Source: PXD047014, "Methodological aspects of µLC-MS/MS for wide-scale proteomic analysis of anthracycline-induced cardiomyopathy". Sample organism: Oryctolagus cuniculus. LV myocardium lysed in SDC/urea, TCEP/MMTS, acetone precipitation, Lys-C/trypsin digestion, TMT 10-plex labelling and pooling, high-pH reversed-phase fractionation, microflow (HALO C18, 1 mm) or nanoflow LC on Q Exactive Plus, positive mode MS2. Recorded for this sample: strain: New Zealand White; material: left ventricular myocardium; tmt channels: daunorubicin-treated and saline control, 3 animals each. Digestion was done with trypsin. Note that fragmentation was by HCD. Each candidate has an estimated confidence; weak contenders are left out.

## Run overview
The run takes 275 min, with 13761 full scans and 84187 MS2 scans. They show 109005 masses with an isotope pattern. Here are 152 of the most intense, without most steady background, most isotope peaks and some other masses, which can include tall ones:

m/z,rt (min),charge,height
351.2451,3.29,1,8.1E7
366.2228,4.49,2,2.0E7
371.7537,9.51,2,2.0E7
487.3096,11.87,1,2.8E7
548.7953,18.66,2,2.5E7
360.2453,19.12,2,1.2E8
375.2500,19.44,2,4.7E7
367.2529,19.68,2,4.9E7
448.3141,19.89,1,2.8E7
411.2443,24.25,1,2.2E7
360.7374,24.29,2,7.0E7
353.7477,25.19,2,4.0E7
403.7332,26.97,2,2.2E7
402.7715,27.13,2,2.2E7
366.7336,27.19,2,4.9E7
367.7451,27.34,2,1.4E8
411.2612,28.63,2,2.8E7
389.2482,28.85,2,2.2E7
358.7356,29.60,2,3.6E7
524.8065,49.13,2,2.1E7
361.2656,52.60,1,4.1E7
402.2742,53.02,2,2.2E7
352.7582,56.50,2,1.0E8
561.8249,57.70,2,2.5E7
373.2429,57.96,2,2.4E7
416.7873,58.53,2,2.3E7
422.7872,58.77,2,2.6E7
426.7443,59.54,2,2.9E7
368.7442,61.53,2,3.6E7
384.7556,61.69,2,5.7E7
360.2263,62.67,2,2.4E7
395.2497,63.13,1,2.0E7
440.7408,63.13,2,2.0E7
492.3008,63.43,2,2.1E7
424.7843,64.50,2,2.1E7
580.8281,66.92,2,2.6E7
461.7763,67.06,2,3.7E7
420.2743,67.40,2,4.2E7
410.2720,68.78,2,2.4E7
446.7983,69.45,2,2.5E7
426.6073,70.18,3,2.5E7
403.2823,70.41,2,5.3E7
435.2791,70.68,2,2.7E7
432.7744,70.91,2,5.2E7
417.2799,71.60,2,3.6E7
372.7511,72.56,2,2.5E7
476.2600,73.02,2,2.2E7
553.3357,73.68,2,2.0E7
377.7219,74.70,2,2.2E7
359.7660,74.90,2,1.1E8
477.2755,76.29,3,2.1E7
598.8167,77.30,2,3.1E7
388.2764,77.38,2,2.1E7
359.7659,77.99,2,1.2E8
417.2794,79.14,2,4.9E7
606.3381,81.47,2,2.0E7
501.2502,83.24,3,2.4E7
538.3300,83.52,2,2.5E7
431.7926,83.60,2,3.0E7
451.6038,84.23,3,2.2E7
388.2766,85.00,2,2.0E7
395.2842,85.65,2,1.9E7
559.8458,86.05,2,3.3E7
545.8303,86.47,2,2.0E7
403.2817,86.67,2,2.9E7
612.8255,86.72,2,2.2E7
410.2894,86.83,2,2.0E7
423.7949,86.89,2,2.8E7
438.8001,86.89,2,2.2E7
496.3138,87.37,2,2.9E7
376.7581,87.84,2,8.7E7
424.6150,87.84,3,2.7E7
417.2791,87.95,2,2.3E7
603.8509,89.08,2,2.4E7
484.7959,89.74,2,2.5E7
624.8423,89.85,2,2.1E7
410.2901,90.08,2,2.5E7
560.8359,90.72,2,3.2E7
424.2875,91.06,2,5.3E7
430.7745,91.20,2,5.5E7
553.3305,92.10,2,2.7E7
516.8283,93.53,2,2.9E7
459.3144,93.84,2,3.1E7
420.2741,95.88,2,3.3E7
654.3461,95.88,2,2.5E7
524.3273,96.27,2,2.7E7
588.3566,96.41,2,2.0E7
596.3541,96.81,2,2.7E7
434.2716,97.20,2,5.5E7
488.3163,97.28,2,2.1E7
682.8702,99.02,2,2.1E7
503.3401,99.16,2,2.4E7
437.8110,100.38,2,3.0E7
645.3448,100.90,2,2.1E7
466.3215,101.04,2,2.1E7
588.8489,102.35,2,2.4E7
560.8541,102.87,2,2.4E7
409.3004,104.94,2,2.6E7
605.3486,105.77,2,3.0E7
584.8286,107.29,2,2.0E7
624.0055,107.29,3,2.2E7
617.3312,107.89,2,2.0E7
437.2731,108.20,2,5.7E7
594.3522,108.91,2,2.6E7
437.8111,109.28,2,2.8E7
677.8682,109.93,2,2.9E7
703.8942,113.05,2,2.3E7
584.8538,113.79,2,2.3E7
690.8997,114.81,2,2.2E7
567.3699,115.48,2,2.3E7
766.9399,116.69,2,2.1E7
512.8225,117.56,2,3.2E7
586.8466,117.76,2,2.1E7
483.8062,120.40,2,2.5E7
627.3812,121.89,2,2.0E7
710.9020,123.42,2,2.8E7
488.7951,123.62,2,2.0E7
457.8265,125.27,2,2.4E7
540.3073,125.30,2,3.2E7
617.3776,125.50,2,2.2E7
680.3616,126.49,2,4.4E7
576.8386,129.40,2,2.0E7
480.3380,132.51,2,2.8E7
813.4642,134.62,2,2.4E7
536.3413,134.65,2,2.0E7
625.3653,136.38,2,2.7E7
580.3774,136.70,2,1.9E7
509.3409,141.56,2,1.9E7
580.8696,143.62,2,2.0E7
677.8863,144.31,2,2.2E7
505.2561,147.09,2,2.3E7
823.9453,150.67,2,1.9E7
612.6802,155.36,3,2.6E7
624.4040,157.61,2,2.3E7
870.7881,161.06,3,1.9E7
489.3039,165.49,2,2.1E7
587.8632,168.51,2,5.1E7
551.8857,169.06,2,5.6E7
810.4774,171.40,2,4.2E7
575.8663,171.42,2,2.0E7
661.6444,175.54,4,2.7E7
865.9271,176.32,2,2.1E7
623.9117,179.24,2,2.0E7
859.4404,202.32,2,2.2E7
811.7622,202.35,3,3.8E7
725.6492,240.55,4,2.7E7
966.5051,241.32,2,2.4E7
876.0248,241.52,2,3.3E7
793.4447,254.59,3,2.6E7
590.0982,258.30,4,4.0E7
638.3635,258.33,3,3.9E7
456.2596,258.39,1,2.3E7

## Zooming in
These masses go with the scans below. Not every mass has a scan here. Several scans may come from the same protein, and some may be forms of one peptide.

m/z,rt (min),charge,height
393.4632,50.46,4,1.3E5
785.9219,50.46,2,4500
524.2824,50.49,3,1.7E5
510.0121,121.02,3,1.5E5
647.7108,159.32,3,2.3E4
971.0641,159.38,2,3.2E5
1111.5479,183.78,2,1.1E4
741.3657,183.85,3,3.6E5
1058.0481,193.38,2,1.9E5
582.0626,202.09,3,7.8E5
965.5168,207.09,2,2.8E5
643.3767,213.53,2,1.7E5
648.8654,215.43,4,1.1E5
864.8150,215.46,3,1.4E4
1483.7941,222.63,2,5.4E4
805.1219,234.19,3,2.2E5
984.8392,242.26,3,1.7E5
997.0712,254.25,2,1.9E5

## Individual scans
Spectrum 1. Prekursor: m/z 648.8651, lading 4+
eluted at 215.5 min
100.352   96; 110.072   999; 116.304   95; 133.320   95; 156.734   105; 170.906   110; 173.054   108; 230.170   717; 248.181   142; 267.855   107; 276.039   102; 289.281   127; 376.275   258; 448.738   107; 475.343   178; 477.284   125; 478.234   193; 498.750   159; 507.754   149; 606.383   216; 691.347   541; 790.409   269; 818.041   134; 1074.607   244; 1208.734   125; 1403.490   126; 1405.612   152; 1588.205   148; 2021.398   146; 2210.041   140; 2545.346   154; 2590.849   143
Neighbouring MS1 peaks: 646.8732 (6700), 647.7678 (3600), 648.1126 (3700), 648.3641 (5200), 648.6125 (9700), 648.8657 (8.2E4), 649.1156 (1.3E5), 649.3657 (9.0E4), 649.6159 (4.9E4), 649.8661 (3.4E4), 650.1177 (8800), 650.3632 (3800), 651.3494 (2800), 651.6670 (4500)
Labelled peaks:
y1	376.28
y2	475.34
y3	606.38
y7	1074.61
b2	478.23
b4	691.35
b5	790.41
b7++	507.75
b7-H2O++	498.75
H immonium	110.07
whole tag	230.17
Rank 1: (tmt)-VC(mmts)VNVHSFK(tmt)PEELMVK(tmt) (prob. 99%)

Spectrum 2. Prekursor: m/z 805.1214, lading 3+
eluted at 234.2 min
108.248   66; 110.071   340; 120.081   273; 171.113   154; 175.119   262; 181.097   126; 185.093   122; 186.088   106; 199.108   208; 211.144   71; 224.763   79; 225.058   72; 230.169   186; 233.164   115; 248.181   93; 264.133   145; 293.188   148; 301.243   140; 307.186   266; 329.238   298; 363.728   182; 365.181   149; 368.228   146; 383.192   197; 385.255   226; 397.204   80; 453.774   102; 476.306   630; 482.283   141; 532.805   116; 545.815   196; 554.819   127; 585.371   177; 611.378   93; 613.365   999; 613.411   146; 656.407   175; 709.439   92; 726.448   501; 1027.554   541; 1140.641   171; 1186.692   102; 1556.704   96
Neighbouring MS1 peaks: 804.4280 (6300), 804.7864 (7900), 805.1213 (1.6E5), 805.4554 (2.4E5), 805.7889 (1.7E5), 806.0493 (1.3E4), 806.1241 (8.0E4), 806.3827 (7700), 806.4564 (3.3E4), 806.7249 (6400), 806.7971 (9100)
Labelled peaks:
y1	175.12
y3	385.26
y6	656.41
y10	1027.55
y11	1140.64
b1	329.24
b2	476.31
b3	613.37
b3++	307.19
b4	726.45
b4++	363.73
y3-NH3	368.23
b6-H2O++	453.77
b8-H2O++	554.82
a1	301.24
a3	585.37
int IG	171.11
int PT-H2O	181.10
int GQ	186.09
int PT	199.11
int LP	211.14
H immonium	110.07
F immonium	120.08
whole tag	230.17
Rank 1: (tmt)-VFHLPTTTFIGGQESALPLR (prob. 90%)

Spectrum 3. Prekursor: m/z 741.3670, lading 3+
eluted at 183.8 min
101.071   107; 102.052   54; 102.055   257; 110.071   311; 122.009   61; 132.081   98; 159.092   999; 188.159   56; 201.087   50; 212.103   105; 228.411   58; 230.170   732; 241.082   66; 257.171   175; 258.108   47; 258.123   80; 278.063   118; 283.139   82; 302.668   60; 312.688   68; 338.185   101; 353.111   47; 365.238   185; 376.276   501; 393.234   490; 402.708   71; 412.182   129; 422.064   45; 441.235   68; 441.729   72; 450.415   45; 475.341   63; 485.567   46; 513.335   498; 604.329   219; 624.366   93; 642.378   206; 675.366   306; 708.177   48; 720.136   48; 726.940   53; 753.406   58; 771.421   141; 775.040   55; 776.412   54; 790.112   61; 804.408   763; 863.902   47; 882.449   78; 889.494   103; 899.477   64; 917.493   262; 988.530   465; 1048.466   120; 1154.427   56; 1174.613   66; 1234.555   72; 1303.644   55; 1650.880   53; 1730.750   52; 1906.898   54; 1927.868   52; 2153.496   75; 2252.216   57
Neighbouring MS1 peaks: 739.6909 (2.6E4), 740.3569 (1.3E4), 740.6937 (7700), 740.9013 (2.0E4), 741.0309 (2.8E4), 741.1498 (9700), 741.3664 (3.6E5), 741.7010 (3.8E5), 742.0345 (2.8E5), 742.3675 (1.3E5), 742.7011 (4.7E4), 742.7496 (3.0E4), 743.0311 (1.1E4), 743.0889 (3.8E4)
Labelled peaks:
y1	376.28
y2	513.34
y2++	257.17
y3	642.38
y4	771.42
y5	899.48
y6	1048.47
y7	1234.56
b1	393.23
b3	604.33
b4	675.37
b5	804.41
b6	917.49
b7	988.53
b8	1174.61
y3-H2O	624.37
y3-H2O++	312.69
y4-H2O	753.41
y5-NH3	882.45
y5-H2O++	441.24
y5-NH3++	441.73
a1	365.24
a5	776.41
a6	889.49
int AE	201.09
int PN	212.10
int QE	258.11
int AW	258.12
int C(mmts)Q	278.06
int PNA	283.14
int PNAE	412.18
Q immonium	101.07
E immonium	102.06
H immonium	110.07
W immonium	159.09
whole tag	230.17
Rank 1: (tmt)-YPNAELAWC(mmts)QEEHK(tmt) (prob. 99%)

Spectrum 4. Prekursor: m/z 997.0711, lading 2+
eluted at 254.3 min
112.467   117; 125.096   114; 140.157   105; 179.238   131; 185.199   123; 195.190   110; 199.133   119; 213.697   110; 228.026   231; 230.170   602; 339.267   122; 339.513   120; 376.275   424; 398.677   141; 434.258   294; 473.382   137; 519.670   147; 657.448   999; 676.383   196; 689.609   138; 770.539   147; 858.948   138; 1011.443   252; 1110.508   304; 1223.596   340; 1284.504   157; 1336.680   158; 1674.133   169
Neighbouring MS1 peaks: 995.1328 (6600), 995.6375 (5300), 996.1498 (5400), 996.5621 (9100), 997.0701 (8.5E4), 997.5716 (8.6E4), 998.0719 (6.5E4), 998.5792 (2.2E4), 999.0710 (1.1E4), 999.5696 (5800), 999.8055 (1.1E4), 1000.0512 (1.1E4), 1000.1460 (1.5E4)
Labelled peaks:
y1	376.28
y4	657.45
y5	770.54
b2	434.26
b4	676.38
b7	1011.44
b8	1110.51
b9	1223.60
b10	1336.68
whole tag	230.17
Rank 1: (tmt)-FGLEGC(mmts)EVLIPALK(tmt) (prob. 99%)

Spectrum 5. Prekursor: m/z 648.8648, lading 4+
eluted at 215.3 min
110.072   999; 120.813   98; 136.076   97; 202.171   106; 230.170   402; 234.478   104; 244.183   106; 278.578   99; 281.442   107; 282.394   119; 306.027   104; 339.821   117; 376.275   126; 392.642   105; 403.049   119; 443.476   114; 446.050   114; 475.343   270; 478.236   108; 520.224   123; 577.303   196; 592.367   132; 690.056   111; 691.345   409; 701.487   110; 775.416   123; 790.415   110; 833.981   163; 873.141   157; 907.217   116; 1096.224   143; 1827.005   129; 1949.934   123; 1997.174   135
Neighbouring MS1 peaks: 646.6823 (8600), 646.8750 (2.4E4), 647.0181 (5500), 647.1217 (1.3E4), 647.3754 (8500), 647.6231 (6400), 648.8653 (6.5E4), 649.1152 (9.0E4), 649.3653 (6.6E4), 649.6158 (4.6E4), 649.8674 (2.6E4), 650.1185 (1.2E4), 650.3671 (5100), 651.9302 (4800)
Same precursor as scan 1 and at about the same time. Recurring here: scan 1's b2, b4, b5, y1 and y2.
Labelled peaks:
y1	376.28
y2	475.34
b2	478.24
b3	577.30
b4	691.35
b5	790.42
int SFK(tmt)	592.37
H immonium	110.07
whole tag	230.17
Rank 1: (tmt)-VC(mmts)VNVHSFK(tmt)PEELMVK(tmt) (prob. 90%)

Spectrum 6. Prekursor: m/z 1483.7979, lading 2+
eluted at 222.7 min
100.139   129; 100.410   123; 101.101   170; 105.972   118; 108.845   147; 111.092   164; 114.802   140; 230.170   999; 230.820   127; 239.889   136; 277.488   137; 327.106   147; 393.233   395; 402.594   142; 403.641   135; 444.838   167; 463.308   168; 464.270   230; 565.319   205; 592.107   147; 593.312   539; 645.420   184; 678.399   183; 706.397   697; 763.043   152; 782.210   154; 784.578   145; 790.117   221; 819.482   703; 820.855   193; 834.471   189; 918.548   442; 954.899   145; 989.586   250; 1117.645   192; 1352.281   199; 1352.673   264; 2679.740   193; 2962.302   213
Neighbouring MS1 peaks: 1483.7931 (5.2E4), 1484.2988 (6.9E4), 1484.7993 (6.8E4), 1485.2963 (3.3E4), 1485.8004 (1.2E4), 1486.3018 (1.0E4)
Labelled peaks:
y2	463.31
y5	834.47
y9	1352.67
b1	393.23
b2	464.27
b3	593.31
b4	706.40
b5	819.48
b6	918.55
b7	989.59
b8	1117.65
a3	565.32
a4	678.40
whole tag	230.17
Rank 1: (tmt)-YAELLVAQGVVNQPEYEEEISK(tmt) (prob. 99%)

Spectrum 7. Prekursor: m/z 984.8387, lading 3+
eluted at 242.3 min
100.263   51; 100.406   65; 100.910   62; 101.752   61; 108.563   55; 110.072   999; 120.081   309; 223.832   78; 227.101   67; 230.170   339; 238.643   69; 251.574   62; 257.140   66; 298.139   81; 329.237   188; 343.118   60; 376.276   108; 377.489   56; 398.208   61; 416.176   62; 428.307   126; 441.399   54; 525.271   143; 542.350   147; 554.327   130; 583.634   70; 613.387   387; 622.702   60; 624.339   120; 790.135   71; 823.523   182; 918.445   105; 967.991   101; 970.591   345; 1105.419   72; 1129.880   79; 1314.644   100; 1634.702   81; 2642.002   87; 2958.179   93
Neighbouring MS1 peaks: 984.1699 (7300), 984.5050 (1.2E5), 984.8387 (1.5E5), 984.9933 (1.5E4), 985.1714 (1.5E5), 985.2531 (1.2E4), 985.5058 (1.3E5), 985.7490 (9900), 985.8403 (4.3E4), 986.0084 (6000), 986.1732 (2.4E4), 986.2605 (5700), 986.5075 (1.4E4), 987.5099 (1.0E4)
Labelled peaks:
y1	376.28
y2	525.27
y3	624.34
y5	918.45
y9	1314.64
b1	329.24
b2	428.31
b3	542.35
b4	613.39
b6	823.52
b7	970.59
b8++	554.33
b16++	967.99
int PE	227.10
int PEA	298.14
int VNSD	416.18
H immonium	110.07
F immonium	120.08
whole tag	230.17
Rank 1: (tmt)-VVNAPIFHVNSDDPEAVMYVC(mmts)K(tmt) at M+1 (prob. 99%)

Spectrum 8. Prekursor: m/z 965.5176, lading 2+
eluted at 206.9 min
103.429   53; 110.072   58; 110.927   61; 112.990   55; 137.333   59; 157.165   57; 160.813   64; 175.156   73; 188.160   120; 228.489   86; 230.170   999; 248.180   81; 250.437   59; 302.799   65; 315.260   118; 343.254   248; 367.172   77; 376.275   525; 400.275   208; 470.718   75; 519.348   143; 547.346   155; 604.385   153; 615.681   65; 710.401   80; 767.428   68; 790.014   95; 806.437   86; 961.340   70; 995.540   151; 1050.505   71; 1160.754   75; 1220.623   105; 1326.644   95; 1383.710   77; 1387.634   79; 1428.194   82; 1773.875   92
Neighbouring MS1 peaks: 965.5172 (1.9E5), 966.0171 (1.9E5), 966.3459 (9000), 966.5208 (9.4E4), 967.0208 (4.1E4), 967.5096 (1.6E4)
Labelled peaks:
y1	376.28
y3	604.39
y5	806.44
y7	1050.51
y9	1220.62
b1	343.25
b2	400.28
b3	547.35
b4	710.40
b5	767.43
b7	995.54
b10	1326.64
a1	315.26
a3	519.35
whole tag	230.17
Rank 1: (tmt)-LGFYGLDESDLDK(tmt) (prob. 99%)

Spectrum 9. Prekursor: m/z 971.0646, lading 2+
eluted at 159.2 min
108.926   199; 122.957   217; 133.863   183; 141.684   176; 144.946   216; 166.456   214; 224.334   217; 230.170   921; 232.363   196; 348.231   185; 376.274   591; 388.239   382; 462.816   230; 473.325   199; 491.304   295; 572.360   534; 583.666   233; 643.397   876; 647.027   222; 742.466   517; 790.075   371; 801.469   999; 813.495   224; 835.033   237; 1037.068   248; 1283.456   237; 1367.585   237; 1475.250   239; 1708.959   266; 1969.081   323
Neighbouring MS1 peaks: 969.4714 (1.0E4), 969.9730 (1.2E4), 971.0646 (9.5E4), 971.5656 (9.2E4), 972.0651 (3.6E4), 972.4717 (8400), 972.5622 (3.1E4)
Labelled peaks:
y1	376.27
y2	491.30
y5	801.47
b2	388.24
b4	572.36
b5	643.40
b6	742.47
b7	813.50
a3	473.33
whole tag	230.17
Rank 1: (tmt)-ASLAAVAQAQPNVDK(tmt) (prob. 99%)

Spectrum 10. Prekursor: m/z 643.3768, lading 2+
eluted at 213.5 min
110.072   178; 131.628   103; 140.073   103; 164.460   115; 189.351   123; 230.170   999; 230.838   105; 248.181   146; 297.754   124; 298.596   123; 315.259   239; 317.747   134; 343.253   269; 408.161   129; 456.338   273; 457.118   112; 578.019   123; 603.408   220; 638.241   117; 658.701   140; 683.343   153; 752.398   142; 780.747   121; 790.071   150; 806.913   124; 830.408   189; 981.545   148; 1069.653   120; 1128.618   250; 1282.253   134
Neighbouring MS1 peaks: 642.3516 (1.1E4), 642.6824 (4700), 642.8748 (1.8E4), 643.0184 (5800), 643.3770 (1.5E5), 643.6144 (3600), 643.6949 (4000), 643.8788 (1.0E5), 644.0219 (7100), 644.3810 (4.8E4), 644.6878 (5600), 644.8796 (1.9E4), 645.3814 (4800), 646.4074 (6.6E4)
Labelled peaks:
y4	683.34
y5	830.41
b1	343.25
b2	456.34
b3	603.41
b4	752.40
a1	315.26
whole tag	230.17
Rank 1: (tmt)-LLFC(mmts)TGK(tmt) (prob. 70%) / (tmt)-LIFC(mmts)TGK(tmt) (prob. 25%)
I/L variants: identical fragment masses.

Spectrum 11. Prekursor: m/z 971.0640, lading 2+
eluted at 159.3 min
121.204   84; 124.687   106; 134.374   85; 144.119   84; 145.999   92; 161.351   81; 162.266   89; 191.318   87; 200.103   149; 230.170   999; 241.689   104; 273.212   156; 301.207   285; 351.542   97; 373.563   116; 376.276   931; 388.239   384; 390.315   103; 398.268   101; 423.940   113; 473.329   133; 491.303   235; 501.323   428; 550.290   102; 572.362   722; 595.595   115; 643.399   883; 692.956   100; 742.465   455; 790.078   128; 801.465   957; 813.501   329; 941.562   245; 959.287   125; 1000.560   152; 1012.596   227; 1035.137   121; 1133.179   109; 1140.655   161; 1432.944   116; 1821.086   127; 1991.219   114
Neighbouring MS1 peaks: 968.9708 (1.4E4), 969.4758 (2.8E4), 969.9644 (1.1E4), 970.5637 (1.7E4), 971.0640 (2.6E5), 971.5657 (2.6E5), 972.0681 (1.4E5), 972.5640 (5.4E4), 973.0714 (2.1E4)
The same precursor as scan 9 and at about the same time. Recurring here: scan 9's b2, b4, b5, b6, b7, y1, y2 and y5.
Labelled peaks:
y1	376.28
y2	491.30
y5	801.47
y7	1000.56
b1	301.21
b2	388.24
b3	501.32
b4	572.36
b5	643.40
b6	742.47
b7	813.50
b8	941.56
b9	1012.60
b10	1140.66
a1	273.21
a3	473.33
int AQ	200.10
whole tag	230.17
Rank 1: (tmt)-ASLAAVAQAQPNVDK(tmt) (prob. 99%)

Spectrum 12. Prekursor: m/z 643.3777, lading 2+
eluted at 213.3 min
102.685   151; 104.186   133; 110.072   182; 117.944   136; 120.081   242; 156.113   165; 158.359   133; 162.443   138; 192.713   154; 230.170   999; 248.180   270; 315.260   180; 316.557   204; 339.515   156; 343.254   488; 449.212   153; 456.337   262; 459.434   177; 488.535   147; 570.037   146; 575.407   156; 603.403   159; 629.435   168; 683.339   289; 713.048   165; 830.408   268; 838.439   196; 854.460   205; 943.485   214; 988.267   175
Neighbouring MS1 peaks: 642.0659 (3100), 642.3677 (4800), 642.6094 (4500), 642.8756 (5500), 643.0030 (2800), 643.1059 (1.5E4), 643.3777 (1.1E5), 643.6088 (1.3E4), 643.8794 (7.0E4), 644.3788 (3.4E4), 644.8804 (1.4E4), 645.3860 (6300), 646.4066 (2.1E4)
Labelled peaks:
y4	683.34
y5	830.41
y6	943.49
b1	343.25
b2	456.34
b3	603.40
a1	315.26
a3	575.41
F immonium	120.08
whole tag	230.17
Rank 1: (tmt)-LLFC(mmts)TGK(tmt) (prob. 60%) / (tmt)-LIFC(mmts)TGK(tmt) (prob. 20%)
I/L variants: identical fragment masses.

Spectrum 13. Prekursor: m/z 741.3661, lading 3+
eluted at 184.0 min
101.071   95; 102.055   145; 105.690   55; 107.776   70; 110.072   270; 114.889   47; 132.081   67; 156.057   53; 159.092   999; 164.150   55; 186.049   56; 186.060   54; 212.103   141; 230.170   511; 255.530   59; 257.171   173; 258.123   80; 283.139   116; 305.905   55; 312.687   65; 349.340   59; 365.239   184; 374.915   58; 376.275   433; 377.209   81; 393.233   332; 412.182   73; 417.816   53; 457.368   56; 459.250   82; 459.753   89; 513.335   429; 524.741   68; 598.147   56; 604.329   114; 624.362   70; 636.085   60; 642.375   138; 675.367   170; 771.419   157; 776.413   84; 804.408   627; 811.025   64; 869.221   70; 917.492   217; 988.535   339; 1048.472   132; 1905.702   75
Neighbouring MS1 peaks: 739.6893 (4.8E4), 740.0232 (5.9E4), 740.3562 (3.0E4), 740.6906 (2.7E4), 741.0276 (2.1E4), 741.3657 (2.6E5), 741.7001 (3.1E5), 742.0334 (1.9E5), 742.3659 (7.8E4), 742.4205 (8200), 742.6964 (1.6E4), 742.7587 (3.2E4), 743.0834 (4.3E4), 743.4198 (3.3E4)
Same precursor as scan 3 and at about the same time. Recurring here: scan 3's b6, b7, y1, y2, y2++, y3, y4 and y6.
Labelled peaks:
y1	376.28
y2	513.34
y2++	257.17
y3	642.38
y4	771.42
y6	1048.47
y6++	524.74
b1	393.23
b3	604.33
b4	675.37
b5	804.41
b6	917.49
b7	988.54
y3-H2O	624.36
y3-H2O++	312.69
y4-H2O++	377.21
a1	365.24
a5	776.41
int PN	212.10
int AW	258.12
int PNA	283.14
int PNAE	412.18
Q immonium	101.07
E immonium	102.06
H immonium	110.07
W immonium	159.09
whole tag	230.17
Rank 1: (tmt)-YPNAELAWC(mmts)QEEHK(tmt) (prob. 99%)

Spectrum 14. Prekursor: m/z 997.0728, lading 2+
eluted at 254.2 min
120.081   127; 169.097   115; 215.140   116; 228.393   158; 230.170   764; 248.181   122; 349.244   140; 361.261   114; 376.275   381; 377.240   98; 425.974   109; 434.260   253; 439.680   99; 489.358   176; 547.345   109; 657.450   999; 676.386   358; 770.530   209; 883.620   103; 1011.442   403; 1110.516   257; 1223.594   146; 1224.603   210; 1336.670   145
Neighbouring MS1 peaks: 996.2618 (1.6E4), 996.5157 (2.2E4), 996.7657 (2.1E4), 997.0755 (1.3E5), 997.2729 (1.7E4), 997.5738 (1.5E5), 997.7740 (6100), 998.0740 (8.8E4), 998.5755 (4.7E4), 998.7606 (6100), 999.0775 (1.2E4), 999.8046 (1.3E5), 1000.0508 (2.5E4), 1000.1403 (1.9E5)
The same precursor as scan 4 and at about the same time. Shared peaks include that scan's b4, b7, b8, b9, b10, y1, y4 and y5.
Labelled peaks:
y1	376.28
y2	489.36
y4	657.45
y5	770.53
y6	883.62
b1	377.24
b2	434.26
b3	547.35
b4	676.39
b7	1011.44
b8	1110.52
b9	1223.59
b10	1336.67
a1	349.24
int PA	169.10
F immonium	120.08
whole tag	230.17
b9 13C	1224.60
Rank 1: (tmt)-FGLEGC(mmts)EVLIPALK(tmt) (prob. 99%)

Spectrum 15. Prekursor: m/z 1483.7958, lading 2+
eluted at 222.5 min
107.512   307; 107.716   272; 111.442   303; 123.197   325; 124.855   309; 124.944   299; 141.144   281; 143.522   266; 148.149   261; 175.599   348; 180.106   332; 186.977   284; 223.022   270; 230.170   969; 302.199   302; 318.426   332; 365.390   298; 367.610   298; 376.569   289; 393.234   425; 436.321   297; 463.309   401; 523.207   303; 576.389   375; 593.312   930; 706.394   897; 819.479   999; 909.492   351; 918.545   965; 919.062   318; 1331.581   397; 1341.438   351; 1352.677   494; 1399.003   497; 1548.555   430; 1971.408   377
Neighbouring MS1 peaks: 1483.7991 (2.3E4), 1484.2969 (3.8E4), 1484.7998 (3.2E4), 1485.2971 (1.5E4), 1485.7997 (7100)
Same precursor as scan 6 and at about the same time. Recurring here: that scan's b1, b3, b4, b5, b6, y2 and y9.
Labelled peaks:
y2	463.31
y3	576.39
y9	1352.68
b1	393.23
b3	593.31
b4	706.39
b5	819.48
b6	918.55
whole tag	230.17
Rank 1: (tmt)-YAELLVAQGVVNQPEYEEEISK(tmt) (prob. 90%)

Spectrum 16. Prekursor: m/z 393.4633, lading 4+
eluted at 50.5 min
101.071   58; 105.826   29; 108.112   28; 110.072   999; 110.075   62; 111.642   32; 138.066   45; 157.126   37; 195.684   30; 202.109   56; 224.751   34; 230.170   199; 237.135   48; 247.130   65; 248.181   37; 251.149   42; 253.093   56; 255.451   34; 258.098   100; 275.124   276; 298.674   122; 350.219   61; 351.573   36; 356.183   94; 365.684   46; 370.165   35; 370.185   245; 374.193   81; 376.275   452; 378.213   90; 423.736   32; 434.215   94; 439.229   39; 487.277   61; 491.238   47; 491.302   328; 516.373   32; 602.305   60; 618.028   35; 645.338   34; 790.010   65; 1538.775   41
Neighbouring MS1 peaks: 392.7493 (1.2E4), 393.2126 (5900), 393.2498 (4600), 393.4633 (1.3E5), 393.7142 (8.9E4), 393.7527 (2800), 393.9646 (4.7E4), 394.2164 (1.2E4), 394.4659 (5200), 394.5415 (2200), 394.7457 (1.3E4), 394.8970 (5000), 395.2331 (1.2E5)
Labelled peaks:
y1	376.28
y2	491.30
b2	275.12
b2++	138.07
b3	374.19
b4	487.28
b6++	370.19
b7++	434.22
b8++	491.24
b3-H2O	356.18
int HV	237.14
int LH	251.15
int HD	253.09
int HVL	350.22
Q immonium	101.07
H immonium	110.07
whole tag	230.17
Rank 1: HHVLHDQNVDK(tmt) (prob. 99%)

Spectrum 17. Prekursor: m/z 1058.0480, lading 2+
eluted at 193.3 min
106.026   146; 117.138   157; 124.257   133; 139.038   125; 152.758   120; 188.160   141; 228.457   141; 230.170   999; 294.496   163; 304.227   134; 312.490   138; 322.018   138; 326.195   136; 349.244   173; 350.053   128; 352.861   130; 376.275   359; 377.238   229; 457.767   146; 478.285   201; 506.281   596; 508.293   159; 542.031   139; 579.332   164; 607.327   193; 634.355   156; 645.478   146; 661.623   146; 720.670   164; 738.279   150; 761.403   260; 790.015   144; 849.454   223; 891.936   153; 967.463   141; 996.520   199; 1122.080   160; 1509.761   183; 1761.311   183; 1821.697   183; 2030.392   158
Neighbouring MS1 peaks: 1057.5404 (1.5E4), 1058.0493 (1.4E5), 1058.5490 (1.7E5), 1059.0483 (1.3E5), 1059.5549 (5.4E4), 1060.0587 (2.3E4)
Labelled peaks:
y1	376.28
y3	634.36
y5	849.45
y6	996.52
b1	377.24
b2	506.28
b3	607.33
b5	761.40
a1	349.24
a2	478.29
a3	579.33
whole tag	230.17
Rank 1: (tmt)-FETPGVMQFTNEEK(tmt) (prob. 99%)

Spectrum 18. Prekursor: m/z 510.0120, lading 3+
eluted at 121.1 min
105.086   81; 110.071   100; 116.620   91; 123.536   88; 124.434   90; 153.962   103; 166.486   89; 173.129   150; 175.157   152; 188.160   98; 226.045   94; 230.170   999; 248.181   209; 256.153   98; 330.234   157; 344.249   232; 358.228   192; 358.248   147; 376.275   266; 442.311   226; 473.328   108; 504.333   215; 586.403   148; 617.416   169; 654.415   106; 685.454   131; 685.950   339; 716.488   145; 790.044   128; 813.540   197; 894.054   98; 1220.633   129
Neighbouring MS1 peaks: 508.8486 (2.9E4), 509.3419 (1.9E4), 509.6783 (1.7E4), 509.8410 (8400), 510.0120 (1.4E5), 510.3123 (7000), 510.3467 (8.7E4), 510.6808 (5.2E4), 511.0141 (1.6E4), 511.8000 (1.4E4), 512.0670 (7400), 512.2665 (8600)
Labelled peaks:
y1	376.28
y2	504.33
y3	617.42
y4	716.49
y5	813.54
b1	358.23
b2++	358.25
a1	330.23
whole tag	230.17
Rank 1: (tmt)-QK(tmt)PVLQK(tmt) (prob. 95%)

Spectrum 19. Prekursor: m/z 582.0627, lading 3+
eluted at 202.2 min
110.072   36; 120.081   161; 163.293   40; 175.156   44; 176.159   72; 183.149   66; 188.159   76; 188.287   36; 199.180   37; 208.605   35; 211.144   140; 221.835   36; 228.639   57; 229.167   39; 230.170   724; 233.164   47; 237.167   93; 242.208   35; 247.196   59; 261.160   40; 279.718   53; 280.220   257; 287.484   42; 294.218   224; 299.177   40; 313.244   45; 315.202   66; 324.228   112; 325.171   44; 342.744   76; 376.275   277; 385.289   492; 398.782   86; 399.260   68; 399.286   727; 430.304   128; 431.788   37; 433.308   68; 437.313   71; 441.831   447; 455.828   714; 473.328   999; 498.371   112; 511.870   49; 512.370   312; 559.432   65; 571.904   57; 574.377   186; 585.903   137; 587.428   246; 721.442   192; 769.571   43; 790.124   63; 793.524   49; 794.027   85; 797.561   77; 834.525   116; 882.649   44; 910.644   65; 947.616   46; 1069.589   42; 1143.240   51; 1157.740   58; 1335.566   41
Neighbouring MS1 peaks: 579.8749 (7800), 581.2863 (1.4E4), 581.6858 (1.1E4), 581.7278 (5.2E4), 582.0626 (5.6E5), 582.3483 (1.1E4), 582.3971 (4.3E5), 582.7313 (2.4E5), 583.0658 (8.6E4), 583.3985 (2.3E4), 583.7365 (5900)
Labelled peaks:
y1	376.28
y2	473.33
y2++	237.17
y3	574.38
y4	721.44
y5	834.53
y6	947.62
y8	1157.74
b1	587.43
b1++	294.22
b2++	342.74
b3	797.56
b3++	399.29
b4	910.64
b4++	455.83
b5++	512.37
b6++	585.90
a1	559.43
a3	769.57
a4	882.65
int PL-CO	183.15
int PL	211.14
int IF-CO	233.16
int IF	261.16
int PLI	324.23
int PLII	437.31
F immonium	120.08
whole tag	230.17
Rank 1: (tmt)-K(tmt)PLIIFTPK(tmt) (prob. 99%)

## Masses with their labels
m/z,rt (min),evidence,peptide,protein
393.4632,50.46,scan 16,HHVLHDQNVDK(tmt),OGDH
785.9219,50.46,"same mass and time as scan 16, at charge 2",HHVLHDQNVDK(tmt),OGDH
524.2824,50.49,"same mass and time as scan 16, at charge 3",HHVLHDQNVDK(tmt),OGDH
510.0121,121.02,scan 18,(tmt)-QK(tmt)PVLQK(tmt),OGDH
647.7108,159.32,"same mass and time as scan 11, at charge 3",(tmt)-ASLAAVAQAQPNVDK(tmt),OGDH
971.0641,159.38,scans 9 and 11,(tmt)-ASLAAVAQAQPNVDK(tmt),OGDH
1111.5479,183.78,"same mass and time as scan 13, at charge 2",(tmt)-YPNAELAWC(mmts)QEEHK(tmt),OGDH
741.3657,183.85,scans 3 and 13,(tmt)-YPNAELAWC(mmts)QEEHK(tmt),OGDH
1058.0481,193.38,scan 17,(tmt)-FETPGVMQFTNEEK(tmt),OGDH
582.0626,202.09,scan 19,(tmt)-K(tmt)PLIIFTPK(tmt),OGDH
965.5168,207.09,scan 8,(tmt)-LGFYGLDESDLDK(tmt),OGDH
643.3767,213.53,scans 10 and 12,(tmt)-LLFC(mmts)TGK(tmt) (I or L uncertain),OGDH
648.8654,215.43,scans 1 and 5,(tmt)-VC(mmts)VNVHSFK(tmt)PEELMVK(tmt),HSPB8
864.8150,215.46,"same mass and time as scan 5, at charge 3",(tmt)-VC(mmts)VNVHSFK(tmt)PEELMVK(tmt),HSPB8
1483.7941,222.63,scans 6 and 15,(tmt)-YAELLVAQGVVNQPEYEEEISK(tmt),OGDH
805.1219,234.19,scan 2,(tmt)-VFHLPTTTFIGGQESALPLR,OGDH
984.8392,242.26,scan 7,(tmt)-VVNAPIFHVNSDDPEAVMYVC(mmts)K(tmt) at M+1,OGDH
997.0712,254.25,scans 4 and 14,(tmt)-FGLEGC(mmts)EVLIPALK(tmt),OGDH

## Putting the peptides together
- Scans 2, 3, 4, 6, 7, 8, 9, 10, 11, 12, 13, 14, 15, 16, 17, 18 and 19: 12 peptides of 2-oxoglutarate dehydrogenase complex component E1 (OGDH, G1SHI9). These scans cover residues 102-116, 166-198, 232-245, 272-285, 461-482, 527-555, 681-691, 846-854, 895-901 and 942-955 of its 1050 residues.